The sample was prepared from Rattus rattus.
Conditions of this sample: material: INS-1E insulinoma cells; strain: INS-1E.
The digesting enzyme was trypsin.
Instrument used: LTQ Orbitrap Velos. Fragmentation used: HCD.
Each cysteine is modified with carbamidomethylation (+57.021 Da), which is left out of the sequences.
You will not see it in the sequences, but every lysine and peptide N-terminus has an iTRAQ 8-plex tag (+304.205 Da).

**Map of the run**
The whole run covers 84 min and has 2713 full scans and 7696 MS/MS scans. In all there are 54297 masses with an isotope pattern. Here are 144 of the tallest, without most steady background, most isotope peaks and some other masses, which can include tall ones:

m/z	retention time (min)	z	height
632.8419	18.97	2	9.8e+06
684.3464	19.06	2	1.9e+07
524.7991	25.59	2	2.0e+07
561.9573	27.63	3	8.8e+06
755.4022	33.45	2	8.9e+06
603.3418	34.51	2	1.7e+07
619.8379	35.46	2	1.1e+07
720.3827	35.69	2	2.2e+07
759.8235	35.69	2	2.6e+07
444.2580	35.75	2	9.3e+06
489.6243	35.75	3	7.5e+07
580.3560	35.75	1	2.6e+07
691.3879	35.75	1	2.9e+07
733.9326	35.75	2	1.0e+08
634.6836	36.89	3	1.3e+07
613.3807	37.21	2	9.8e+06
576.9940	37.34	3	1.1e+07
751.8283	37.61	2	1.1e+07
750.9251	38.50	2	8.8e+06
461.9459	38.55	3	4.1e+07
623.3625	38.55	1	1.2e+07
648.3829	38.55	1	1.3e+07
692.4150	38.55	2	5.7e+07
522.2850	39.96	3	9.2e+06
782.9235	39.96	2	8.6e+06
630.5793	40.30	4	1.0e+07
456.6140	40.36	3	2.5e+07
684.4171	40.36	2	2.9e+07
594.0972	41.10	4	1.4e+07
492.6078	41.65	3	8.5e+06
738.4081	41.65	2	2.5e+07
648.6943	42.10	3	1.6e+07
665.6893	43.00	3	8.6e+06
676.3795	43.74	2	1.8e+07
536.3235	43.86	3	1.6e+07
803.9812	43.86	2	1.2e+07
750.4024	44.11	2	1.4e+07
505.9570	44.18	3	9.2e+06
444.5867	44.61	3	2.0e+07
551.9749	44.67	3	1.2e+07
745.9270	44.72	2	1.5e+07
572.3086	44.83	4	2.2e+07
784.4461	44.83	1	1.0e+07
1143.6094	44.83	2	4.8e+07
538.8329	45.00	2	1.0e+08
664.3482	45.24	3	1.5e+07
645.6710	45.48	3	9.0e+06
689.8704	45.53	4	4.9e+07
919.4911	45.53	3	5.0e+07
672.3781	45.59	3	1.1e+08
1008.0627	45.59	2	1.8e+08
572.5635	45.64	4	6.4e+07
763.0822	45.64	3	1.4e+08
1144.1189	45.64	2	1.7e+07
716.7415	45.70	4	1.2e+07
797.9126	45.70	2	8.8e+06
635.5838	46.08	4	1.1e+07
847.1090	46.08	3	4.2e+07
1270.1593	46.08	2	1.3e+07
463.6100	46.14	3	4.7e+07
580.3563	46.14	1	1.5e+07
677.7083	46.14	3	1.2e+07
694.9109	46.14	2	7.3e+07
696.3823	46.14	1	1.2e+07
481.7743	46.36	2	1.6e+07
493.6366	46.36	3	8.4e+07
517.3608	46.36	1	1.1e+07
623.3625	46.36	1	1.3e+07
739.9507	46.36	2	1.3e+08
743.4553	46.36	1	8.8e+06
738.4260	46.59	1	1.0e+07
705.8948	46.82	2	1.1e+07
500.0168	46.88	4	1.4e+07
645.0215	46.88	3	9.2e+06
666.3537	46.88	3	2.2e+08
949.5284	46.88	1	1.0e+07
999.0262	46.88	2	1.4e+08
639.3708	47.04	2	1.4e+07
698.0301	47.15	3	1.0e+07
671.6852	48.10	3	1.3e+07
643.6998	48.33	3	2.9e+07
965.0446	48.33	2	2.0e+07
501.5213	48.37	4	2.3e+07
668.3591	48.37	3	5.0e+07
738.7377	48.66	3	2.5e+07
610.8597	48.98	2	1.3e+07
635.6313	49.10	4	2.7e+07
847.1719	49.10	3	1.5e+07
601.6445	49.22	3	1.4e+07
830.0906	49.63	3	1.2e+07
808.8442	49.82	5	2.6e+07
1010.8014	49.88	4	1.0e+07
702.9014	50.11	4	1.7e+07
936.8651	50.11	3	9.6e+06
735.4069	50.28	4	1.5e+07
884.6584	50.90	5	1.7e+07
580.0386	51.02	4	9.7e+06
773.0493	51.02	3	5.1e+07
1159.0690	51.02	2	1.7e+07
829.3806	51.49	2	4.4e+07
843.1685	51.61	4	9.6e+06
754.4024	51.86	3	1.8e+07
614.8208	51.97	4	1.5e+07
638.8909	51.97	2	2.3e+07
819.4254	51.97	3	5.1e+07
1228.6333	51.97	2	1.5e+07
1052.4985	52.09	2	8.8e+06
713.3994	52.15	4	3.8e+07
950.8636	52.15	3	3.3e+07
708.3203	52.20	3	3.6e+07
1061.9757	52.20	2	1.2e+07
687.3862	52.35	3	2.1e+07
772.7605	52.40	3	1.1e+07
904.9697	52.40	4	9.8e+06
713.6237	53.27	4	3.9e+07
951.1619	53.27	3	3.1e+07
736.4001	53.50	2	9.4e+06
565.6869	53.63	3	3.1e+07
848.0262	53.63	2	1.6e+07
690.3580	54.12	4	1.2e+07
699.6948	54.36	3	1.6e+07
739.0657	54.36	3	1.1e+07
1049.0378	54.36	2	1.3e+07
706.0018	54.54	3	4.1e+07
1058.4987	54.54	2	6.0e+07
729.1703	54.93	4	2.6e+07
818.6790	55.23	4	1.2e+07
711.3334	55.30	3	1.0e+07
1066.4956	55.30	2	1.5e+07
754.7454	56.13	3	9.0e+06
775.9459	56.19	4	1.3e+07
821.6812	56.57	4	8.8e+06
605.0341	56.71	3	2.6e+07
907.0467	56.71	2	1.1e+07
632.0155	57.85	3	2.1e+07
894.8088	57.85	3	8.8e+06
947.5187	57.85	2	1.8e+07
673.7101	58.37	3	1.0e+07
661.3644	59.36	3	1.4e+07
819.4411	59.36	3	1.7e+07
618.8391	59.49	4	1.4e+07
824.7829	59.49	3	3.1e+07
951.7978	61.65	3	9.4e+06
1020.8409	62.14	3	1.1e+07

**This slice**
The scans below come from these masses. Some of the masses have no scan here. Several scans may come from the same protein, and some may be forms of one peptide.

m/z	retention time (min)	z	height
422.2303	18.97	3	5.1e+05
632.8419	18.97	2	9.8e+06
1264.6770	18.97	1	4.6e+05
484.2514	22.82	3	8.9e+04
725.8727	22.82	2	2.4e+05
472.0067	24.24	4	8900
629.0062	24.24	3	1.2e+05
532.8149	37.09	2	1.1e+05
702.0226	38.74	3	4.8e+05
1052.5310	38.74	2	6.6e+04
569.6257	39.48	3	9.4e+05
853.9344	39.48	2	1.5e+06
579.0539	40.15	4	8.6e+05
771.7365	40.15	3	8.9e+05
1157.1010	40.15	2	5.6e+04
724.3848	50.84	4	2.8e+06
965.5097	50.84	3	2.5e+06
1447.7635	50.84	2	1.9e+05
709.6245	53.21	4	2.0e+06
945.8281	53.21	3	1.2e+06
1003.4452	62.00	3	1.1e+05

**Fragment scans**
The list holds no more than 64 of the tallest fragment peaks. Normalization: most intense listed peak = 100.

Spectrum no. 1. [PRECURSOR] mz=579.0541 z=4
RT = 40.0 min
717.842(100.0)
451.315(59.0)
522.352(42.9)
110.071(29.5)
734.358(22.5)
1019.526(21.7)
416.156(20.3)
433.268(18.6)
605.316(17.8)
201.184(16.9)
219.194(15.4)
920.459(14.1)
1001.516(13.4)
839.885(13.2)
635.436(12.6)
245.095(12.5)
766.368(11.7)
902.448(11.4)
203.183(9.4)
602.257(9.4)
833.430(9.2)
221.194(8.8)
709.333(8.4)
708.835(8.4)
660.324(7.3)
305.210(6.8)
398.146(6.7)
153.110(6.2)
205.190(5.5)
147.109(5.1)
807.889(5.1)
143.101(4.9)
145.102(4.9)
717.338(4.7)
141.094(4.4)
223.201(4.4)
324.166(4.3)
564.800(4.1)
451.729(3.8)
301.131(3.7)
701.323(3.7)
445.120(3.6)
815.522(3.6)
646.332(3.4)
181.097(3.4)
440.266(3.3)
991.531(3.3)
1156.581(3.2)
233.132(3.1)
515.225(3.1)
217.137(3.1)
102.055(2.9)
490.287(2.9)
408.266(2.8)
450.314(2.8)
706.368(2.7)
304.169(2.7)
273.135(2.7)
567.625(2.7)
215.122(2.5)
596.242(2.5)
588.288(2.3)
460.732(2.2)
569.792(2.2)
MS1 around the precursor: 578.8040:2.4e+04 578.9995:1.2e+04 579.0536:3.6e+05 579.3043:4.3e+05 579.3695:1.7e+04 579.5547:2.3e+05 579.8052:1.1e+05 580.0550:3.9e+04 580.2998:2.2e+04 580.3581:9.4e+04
Best hit: QGDEVSVHYDPM(ox)IAK
ID confidence: very strong
Peak labels:
b10^2: 717.84
y1: 451.32
y2: 522.35
imm. H: 110.07
b4: 734.36
b7: 1019.53
internal HYD: 416.16
b1: 433.27
b3: 605.32
b6: 920.46
b7-18: 1001.52
b12^2: 839.89
y3: 635.44
internal PM(ox): 245.10
b11^2: 766.37
b6-18: 902.45
b5: 833.43
b10-17^2: 709.33
b10-18^2: 708.84
b9^2: 660.32
intact tag: 305.21
b4-17: 717.34
internal SVH: 324.17
internal HY: 301.13
y5-64: 815.52
y5^2: 440.27
a7: 991.53
b8: 1156.58
internal VHYD: 515.23
imm. E: 102.06
b2: 490.29
y5-64^2: 408.27
a4: 706.37
internal HY-28: 273.14
b3-17: 588.29
b8-18^2: 569.79

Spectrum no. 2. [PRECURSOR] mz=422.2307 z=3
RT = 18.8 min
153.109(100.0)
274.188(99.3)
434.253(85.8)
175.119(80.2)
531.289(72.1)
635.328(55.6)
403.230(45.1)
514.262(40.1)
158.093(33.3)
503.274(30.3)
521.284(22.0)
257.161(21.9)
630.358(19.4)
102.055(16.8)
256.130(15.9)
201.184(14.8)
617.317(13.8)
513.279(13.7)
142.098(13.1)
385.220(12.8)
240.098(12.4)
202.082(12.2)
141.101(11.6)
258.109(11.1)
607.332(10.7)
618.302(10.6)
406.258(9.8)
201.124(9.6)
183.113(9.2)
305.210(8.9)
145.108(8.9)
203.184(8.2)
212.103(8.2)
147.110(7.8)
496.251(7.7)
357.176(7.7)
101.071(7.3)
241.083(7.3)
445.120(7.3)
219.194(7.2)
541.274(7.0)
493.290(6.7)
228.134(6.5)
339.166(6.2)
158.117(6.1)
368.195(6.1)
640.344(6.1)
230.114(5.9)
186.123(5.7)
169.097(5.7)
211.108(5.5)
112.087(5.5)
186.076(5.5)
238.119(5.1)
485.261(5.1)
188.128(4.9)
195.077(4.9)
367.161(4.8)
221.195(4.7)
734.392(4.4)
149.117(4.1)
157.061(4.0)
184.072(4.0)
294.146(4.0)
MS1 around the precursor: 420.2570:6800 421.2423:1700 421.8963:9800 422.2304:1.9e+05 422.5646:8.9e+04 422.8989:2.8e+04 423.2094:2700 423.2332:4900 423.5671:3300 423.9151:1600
Best hit: ESNVQEVR
ID confidence: very strong
Peak labels:
y2: 274.19
b1: 434.25
y1: 175.12
y4: 531.29
b3: 635.33
y3: 403.23
y4-17: 514.26
y1-17: 158.09
b2-18: 503.27
b2: 521.28
y2-17: 257.16
y5: 630.36
imm. E: 102.06
b3-18: 617.32
y4-18: 513.28
y3-18: 385.22
internal QE-18: 240.10
internal SN: 202.08
internal QE: 258.11
a3: 607.33
b3-17: 618.30
a1: 406.26
intact tag: 305.21
internal VQE: 357.18
imm. Q: 101.07
a2: 493.29
internal VQ: 228.13
internal VQE-18: 339.17
internal QE-28: 230.11
imm. R-17: 112.09
b4: 734.39
internal SN-18: 184.07

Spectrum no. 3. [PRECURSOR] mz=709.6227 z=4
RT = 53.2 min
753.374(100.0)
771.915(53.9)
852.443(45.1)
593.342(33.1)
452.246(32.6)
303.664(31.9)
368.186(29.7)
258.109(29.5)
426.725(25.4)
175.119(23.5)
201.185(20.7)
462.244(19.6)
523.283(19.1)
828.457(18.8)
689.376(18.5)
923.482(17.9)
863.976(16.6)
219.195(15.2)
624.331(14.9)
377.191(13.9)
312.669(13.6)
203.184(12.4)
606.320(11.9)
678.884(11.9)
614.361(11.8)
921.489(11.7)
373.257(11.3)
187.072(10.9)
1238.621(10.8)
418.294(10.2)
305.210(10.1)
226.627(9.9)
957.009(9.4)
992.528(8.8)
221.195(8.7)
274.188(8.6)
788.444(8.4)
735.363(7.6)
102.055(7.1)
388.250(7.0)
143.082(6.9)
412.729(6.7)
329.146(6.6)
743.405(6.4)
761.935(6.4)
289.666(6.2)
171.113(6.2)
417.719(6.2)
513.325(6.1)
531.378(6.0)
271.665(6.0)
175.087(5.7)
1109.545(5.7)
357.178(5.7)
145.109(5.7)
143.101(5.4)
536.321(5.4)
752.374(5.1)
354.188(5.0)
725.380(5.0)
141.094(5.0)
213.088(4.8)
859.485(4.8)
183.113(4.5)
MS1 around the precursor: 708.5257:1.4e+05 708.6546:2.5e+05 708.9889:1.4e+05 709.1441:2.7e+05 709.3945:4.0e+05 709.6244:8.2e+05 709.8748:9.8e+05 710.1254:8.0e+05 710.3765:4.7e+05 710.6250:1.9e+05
Best hit: M(ox)ATEVAADALGEEW(ox)KGYVVR
ID confidence: strong
Peak labels:
b4: 753.37
y10^2: 771.92
b5: 852.44
y5: 593.34
b1: 452.25
internal AAD: 258.11
y1: 175.12
b2: 523.28
y11^2: 828.46
b4-64: 689.38
b6: 923.48
y12^2: 863.98
b3: 624.33
b3-18: 606.32
y8^2: 678.88
y7^2: 614.36
y13^2: 921.49
y3: 373.26
internal AD: 187.07
intact tag: 305.21
y14^2: 957.01
y15^2: 992.53
y2: 274.19
b5-64: 788.44
b4-18: 735.36
imm. E: 102.06
internal AA: 143.08
internal AADA: 329.15
y9^2: 743.41
internal VA: 171.11
y6^2: 513.33
b8: 1109.55
internal VAAD: 357.18
y4: 536.32
a4: 725.38
b6-64: 859.49

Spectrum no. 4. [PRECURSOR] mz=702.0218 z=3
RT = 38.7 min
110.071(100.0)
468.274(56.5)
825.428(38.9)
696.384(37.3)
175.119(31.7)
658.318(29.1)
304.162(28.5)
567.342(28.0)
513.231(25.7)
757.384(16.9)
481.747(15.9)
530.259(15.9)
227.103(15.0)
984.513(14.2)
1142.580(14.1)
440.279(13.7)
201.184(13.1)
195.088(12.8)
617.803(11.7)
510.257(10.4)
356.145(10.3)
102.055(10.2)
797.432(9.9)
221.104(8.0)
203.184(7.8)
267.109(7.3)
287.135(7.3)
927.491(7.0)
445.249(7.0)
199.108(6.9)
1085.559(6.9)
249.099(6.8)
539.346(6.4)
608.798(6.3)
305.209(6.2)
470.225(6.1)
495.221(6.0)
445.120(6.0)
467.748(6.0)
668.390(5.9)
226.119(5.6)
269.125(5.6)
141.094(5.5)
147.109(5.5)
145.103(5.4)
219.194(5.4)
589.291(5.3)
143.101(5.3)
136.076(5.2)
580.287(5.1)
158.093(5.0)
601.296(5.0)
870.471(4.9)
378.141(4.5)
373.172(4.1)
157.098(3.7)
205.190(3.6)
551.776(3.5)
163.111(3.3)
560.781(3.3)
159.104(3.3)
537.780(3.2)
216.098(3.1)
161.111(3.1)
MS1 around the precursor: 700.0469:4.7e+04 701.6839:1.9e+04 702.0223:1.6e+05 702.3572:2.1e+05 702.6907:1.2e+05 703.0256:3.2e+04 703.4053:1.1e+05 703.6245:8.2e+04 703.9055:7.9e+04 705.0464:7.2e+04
Best hit: YVEEHGTGGLVGAPEER
ID confidence: very strong
Peak labels:
imm. H: 110.07
b1: 468.27
b4: 825.43
b3: 696.38
y1: 175.12
y6: 658.32
y2: 304.16
b2: 567.34
y4-17: 513.23
y7: 757.38
b5^2: 481.75
y4: 530.26
internal PE: 227.10
y10: 984.51
y12: 1142.58
a1: 440.28
internal HG: 195.09
b9^2: 617.80
b6^2: 510.26
internal PEE: 356.15
imm. E: 102.06
a4: 797.43
internal EH: 267.11
y2-17: 287.14
y9: 927.49
internal PE-28: 199.11
y11: 1085.56
internal EH-18: 249.10
a2: 539.35
b9-18^2: 608.80
intact tag: 305.21
y14^3: 470.23
internal VEEH: 495.22
a3: 668.39
internal GAP: 226.12
b8^2: 589.29
imm. Y: 136.08
b8-18^2: 580.29
y1-17: 158.09
y5: 601.30
y8: 870.47
internal VG: 157.10
b7-18^2: 551.78
b7^2: 560.78
internal GTG: 216.10

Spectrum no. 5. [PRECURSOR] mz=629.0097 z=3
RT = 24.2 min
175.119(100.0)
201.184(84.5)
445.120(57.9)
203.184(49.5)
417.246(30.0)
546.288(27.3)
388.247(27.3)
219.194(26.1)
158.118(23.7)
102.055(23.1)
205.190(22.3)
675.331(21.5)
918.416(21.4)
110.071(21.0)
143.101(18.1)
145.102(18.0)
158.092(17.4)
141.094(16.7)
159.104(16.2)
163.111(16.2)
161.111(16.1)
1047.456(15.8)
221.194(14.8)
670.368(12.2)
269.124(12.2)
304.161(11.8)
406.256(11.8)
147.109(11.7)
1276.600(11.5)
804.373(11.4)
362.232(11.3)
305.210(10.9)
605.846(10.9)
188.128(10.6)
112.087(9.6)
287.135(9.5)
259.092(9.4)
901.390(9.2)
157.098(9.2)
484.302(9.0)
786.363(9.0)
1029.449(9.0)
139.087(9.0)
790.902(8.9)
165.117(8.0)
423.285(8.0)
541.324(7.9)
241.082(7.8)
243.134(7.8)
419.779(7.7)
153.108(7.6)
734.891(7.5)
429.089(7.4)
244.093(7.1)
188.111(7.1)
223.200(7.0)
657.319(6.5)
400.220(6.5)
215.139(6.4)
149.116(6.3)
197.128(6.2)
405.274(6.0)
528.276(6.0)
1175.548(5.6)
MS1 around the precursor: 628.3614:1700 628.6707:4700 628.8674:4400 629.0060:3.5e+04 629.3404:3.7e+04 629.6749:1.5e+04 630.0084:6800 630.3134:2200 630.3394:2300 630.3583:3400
Best hit: TKENEEELER
ID confidence: very strong
Peak labels:
y1: 175.12
y3: 417.25
y4: 546.29
imm. E: 102.06
y5: 675.33
y7: 918.42
y1-17: 158.09
y8: 1047.46
b6^2: 670.37
y2: 304.16
b1: 406.26
y6: 804.37
intact tag: 305.21
b5^2: 605.85
imm. R-17: 112.09
y2-17: 287.14
y7-17: 901.39
b3^2: 484.30
y6-18: 786.36
y8-18: 1029.45
b4^2: 541.32
b2^2: 419.78
b7^2: 734.89
y5-18: 657.32
y3-17: 400.22
y4-18: 528.28

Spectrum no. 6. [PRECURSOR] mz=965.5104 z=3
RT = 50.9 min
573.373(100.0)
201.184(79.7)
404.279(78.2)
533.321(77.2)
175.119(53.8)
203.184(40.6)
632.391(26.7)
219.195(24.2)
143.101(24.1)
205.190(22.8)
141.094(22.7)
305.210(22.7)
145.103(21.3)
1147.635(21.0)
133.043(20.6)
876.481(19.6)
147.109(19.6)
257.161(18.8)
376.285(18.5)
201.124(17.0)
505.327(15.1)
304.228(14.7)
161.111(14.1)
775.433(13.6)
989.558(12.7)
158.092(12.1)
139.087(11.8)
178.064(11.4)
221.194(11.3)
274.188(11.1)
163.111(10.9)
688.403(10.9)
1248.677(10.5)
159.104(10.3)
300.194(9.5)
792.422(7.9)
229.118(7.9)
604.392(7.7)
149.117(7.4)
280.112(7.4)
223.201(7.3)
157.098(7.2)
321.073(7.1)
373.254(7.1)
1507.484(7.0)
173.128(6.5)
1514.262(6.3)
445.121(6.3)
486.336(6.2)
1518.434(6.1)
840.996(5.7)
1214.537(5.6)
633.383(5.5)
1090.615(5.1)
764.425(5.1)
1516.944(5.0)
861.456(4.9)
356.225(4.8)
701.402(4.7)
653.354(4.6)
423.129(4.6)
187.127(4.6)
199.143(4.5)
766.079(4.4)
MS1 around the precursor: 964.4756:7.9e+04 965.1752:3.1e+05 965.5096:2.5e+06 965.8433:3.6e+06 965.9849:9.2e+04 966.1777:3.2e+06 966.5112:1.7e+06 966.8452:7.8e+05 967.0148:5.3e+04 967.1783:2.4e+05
Best hit: VEVCCFDKTGTLTSDSLVVR
ID confidence: very strong
Peak labels:
y5: 573.37
b1: 404.28
b2: 533.32
y1: 175.12
b3: 632.39
intact tag: 305.21
y11: 1147.64
imm. C(cam): 133.04
y8: 876.48
y2-17: 257.16
a1: 376.29
internal SL: 201.12
a2: 505.33
y7: 775.43
y9: 989.56
y1-17: 158.09
y2: 274.19
y6: 688.40
y12: 1248.68
internal SLV: 300.19
b4: 792.42
internal EV: 229.12
a3: 604.39
internal CC: 321.07
y3: 373.25
internal SL-28: 173.13
y4: 486.34
y13^2: 841.00
b7: 1214.54
b3 isotope: 633.38
y10: 1090.62
a4: 764.43
y3-17: 356.23
internal CFD: 423.13
y3^2: 187.13
internal VV: 199.14

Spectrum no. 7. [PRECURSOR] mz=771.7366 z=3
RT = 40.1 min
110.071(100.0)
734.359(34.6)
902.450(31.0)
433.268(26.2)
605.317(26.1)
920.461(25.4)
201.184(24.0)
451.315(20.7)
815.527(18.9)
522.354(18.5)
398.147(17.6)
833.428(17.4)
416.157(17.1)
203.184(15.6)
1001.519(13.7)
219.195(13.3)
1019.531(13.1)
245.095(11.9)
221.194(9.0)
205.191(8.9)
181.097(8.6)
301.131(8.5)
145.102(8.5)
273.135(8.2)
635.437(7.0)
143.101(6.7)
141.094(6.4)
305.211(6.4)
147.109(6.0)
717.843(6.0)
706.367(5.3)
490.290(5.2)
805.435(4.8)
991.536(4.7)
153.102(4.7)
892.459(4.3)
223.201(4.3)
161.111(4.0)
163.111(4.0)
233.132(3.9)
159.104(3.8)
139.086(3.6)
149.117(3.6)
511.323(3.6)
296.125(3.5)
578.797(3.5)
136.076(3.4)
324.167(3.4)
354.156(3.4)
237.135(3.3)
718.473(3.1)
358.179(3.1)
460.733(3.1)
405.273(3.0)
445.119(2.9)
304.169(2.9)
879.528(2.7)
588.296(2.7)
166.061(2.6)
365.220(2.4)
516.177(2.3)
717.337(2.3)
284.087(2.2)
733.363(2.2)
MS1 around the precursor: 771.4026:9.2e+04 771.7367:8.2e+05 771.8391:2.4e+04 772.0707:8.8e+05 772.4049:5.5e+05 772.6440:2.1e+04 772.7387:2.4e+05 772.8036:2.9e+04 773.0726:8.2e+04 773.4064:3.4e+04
The same neutral mass as scan 1, in a different charge state and at about the same time. Recurring here: scan 1's b4, b5, b6, b7, b10^2, y1, y2 and y3.
Best hit: QGDEVSVHYDPM(ox)IAK
ID confidence: very strong
Peak labels:
imm. H: 110.07
b4: 734.36
b6-18: 902.45
b1: 433.27
b3: 605.32
b6: 920.46
y1: 451.32
y5-64: 815.53
y2: 522.35
b5: 833.43
internal HYD: 416.16
b7-18: 1001.52
b7: 1019.53
internal PM(ox): 245.10
internal HY: 301.13
internal HY-28: 273.14
y3: 635.44
intact tag: 305.21
b10^2: 717.84
a4: 706.37
b2: 490.29
a5: 805.44
a7: 991.54
a6: 892.46
b8^2: 578.80
imm. Y: 136.08
internal SVH: 324.17
internal VH: 237.14
y4-64: 718.47
internal PM(ox)I: 358.18
a1: 405.27
y5: 879.53
b3-17: 588.30
b4-17: 717.34

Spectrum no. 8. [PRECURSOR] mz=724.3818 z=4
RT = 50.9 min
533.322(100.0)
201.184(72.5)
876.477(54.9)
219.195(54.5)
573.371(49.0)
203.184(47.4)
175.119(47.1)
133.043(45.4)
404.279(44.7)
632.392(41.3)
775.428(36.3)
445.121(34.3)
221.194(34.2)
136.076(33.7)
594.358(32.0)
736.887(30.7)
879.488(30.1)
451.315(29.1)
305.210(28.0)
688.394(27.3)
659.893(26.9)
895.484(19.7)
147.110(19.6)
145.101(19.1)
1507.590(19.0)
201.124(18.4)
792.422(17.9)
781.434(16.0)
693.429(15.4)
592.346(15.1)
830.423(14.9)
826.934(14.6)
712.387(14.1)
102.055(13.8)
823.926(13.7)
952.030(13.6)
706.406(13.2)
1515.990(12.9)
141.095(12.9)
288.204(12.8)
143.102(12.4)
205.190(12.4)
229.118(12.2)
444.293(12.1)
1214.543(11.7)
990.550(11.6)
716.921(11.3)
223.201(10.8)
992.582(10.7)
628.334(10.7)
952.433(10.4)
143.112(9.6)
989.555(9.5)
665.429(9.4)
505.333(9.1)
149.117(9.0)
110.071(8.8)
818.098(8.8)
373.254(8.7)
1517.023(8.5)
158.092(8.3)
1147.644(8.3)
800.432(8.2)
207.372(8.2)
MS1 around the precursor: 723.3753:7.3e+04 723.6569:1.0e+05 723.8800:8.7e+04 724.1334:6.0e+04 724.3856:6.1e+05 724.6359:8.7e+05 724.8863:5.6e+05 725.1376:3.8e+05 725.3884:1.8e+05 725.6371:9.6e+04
The same neutral mass as scan 6, in a different charge state and at about the same time. Recurring here: scan 6's y1, y3, y5, y6, y7, y8, y9 and y11.
Best hit: VEVCCFDKTGTLTSDSLVVR
ID confidence: very strong
Peak labels:
b2: 533.32
y8: 876.48
y5: 573.37
y1: 175.12
imm. C(cam): 133.04
b1: 404.28
b3: 632.39
y7: 775.43
intact tag: 305.21
y6: 688.39
b4: 792.42
imm. E: 102.06
b8^2: 823.93
internal DKTG: 706.41
b7: 1214.54
y9 isotope: 990.55
b5: 952.43
y9: 989.56
a2: 505.33
y3: 373.25
y1-17: 158.09
y11: 1147.64

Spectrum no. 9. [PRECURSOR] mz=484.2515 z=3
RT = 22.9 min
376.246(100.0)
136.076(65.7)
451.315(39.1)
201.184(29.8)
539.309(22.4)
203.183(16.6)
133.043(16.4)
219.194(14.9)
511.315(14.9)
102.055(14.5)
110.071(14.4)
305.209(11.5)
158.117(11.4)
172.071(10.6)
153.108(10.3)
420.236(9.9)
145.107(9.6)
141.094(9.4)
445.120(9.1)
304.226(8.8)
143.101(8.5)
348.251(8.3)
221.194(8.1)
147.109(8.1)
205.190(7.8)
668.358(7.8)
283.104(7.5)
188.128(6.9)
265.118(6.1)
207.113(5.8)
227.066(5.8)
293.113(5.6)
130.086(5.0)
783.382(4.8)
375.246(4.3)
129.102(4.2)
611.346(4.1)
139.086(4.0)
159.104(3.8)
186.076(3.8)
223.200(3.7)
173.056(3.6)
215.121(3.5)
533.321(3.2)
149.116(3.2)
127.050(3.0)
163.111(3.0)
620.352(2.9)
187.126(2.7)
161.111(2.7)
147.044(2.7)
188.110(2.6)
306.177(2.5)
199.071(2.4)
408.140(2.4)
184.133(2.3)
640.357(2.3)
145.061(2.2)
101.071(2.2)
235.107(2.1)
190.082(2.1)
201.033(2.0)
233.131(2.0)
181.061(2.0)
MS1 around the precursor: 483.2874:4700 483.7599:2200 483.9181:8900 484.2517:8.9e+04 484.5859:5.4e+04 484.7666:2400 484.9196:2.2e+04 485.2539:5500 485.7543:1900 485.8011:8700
Best hit: AYEDGCK
ID confidence: very strong
Peak labels:
b1: 376.25
imm. Y: 136.08
y1: 451.32
b2: 539.31
imm. C(cam): 133.04
a2: 511.32
imm. E: 102.06
intact tag: 305.21
a1: 348.25
b3: 668.36
internal YE-28: 265.12
internal YE: 293.11
b4: 783.38
y2: 611.35
internal DG: 173.06
y2^2: 306.18
internal YED: 408.14
a3: 640.36
internal DG-28: 145.06

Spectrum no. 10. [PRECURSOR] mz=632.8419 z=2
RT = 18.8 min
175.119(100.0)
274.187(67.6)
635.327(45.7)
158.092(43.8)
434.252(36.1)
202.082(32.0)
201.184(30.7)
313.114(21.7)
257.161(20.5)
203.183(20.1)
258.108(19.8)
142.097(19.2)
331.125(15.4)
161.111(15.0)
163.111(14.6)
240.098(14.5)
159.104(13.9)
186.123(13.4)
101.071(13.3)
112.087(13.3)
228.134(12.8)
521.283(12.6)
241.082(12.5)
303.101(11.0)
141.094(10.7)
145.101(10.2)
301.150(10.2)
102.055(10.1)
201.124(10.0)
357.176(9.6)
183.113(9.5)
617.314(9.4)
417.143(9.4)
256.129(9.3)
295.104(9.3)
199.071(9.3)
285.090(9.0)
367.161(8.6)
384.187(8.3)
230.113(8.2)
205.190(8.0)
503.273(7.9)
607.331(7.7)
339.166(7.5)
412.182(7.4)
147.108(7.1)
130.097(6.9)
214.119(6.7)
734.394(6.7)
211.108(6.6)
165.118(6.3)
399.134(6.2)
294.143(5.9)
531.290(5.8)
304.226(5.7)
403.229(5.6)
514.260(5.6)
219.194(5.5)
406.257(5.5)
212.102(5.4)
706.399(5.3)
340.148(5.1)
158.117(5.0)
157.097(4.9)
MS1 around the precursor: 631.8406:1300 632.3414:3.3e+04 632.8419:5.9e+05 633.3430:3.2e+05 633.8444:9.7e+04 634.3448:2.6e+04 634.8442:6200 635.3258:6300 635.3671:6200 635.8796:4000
Same neutral mass as scan 2, at another charge and at about the same time. Recurring here: scan 2's b1, b2, b3, b4, y1, y2, y3 and y4.
Best hit: ESNVQEVR
ID confidence: very strong
Peak labels:
y1: 175.12
y2: 274.19
b3: 635.33
y1-17: 158.09
b1: 434.25
internal SN: 202.08
y2-17: 257.16
internal QE: 258.11
internal QE-18: 240.10
internal NV-28: 186.12
imm. Q: 101.07
imm. R-17: 112.09
internal VQ: 228.13
b2: 521.28
internal SNV: 301.15
imm. E: 102.06
internal VQE: 357.18
b3-18: 617.31
internal QE-28: 230.11
b2-18: 503.27
a3: 607.33
internal VQE-18: 339.17
internal NV: 214.12
b4: 734.39
y4: 531.29
y3: 403.23
y4-17: 514.26
a1: 406.26
a4: 706.40

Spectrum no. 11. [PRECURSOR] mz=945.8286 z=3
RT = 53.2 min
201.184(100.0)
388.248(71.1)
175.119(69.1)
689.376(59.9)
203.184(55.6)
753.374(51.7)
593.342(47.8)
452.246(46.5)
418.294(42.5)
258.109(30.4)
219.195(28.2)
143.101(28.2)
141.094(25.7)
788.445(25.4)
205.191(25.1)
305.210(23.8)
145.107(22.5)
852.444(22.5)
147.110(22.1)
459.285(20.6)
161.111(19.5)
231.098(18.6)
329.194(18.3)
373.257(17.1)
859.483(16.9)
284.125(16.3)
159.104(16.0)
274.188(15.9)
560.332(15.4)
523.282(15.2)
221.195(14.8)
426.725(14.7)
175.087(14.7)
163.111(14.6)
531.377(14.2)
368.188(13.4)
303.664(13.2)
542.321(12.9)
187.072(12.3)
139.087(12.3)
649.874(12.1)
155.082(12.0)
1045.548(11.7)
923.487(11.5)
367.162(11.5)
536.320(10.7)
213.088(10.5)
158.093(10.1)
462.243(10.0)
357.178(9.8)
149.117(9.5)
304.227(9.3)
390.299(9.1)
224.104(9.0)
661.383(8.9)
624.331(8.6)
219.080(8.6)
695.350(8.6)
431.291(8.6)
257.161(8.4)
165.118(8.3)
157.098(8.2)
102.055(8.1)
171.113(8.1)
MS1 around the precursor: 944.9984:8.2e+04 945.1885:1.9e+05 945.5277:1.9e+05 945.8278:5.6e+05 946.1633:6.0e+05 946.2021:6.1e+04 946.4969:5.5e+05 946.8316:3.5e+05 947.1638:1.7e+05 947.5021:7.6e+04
The same neutral mass as scan 3, in a different charge state and at about the same time. Shared peaks include scan 3's b4, b5, b6, y1, y2, y3, y4 and y5.
Best hit: M(ox)ATEVAADALGEEW(ox)KGYVVR
ID confidence: moderate
Peak labels:
y1: 175.12
b4-64: 689.38
b4: 753.37
y5: 593.34
b1: 452.25
internal AAD: 258.11
b5-64: 788.45
intact tag: 305.21
b5: 852.44
b2-64: 459.29
y3: 373.26
b6-64: 859.48
y2: 274.19
b3-64: 560.33
b2: 523.28
b8-64: 1045.55
b6: 923.49
y4: 536.32
y1-17: 158.09
internal VAAD: 357.18
b3: 624.33
y2-17: 257.16
imm. E: 102.06

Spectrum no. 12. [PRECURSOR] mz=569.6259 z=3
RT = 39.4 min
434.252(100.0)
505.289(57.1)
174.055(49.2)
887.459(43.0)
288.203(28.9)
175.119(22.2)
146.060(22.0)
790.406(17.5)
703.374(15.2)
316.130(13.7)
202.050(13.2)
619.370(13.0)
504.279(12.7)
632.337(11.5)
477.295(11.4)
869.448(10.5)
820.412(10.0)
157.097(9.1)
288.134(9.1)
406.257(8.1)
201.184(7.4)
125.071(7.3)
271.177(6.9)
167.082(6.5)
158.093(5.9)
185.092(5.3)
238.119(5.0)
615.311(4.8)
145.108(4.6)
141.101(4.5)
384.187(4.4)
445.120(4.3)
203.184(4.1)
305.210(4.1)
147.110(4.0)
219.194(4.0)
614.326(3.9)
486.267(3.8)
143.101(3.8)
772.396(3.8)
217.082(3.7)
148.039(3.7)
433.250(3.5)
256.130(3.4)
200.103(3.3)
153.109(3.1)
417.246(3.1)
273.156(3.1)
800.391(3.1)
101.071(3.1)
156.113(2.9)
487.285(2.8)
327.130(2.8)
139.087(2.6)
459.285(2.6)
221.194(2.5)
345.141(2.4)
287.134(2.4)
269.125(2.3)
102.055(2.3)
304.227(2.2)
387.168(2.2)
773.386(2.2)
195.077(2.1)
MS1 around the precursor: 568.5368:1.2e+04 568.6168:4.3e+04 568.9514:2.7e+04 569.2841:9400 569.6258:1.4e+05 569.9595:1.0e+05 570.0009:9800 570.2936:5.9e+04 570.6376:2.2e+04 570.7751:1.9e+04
Best hit: EAPW(diox)PSAQSEIR
ID confidence: strong
Peak labels:
b1: 434.25
b2: 505.29
y8: 887.46
y2: 288.20
y1: 175.12
y7: 790.41
y6: 703.37
internal PW(diox): 316.13
y4: 504.28
y5: 632.34
a2: 477.30
y8-18: 869.45
b4: 820.41
internal PS-28: 157.10
internal PW(diox)-28: 288.13
a1: 406.26
y2-17: 271.18
internal PS-18: 167.08
y1-17: 158.09
internal PS: 185.09
internal PSA-18: 238.12
y5-17: 615.31
internal PSAQ: 384.19
intact tag: 305.21
y5-18: 614.33
y4-18: 486.27
y7-18: 772.40
internal SE: 217.08
internal PSA: 256.13
internal AQ: 200.10
y3: 417.25
imm. Q: 101.07
b2-18: 487.29
internal QSE-18: 327.13
internal QSE: 345.14
internal SAQ: 287.13
internal SAQ-18: 269.13
imm. E: 102.06
internal APW(diox): 387.17
y7-17: 773.39

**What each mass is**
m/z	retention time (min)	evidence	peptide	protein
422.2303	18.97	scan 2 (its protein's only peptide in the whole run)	ESNVQEVR	Ppp2ca (or a close relative) (rests on one peptide)
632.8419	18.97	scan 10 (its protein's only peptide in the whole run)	ESNVQEVR	Ppp2ca (or a close relative) (rests on one peptide)
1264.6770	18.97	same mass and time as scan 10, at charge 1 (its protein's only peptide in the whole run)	ESNVQEVR	Ppp2ca (or a close relative) (rests on one peptide)
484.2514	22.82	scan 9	AYEDGCK	Stip1
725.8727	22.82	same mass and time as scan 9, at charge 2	AYEDGCK	Stip1
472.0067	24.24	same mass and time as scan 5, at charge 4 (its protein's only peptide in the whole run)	TKENEEELER	Pi4ka (rests on one peptide)
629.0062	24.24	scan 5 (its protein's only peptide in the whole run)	TKENEEELER	Pi4ka (rests on one peptide)
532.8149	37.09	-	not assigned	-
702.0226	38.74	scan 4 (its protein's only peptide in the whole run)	YVEEHGTGGLVGAPEER	Cic (rests on one peptide)
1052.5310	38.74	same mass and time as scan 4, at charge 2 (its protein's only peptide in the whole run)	YVEEHGTGGLVGAPEER	Cic (rests on one peptide)
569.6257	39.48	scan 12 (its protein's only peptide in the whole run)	EAPW(diox)PSAQSEIR	Gapvd1 (rests on one peptide)
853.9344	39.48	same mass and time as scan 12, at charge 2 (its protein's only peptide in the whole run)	EAPW(diox)PSAQSEIR	Gapvd1 (rests on one peptide)
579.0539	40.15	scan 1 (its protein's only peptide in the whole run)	QGDEVSVHYDPM(ox)IAK	Mccc1 (rests on one peptide)
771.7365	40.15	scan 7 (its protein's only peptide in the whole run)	QGDEVSVHYDPM(ox)IAK	Mccc1 (rests on one peptide)
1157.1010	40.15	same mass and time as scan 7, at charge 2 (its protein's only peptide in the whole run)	QGDEVSVHYDPM(ox)IAK	Mccc1 (rests on one peptide)
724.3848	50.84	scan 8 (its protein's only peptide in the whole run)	VEVCCFDKTGTLTSDSLVVR	Atp13a1 (rests on one peptide)
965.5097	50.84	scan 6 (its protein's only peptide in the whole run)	VEVCCFDKTGTLTSDSLVVR	Atp13a1 (rests on one peptide)
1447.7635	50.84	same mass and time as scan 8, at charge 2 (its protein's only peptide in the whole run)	VEVCCFDKTGTLTSDSLVVR	Atp13a1 (rests on one peptide)
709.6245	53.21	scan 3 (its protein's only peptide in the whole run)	M(ox)ATEVAADALGEEW(ox)KGYVVR	Rps6 (rests on one peptide)
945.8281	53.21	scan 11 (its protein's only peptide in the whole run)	M(ox)ATEVAADALGEEW(ox)KGYVVR (uncertain)	Rps6, if the peptide is right (rests on one peptide)
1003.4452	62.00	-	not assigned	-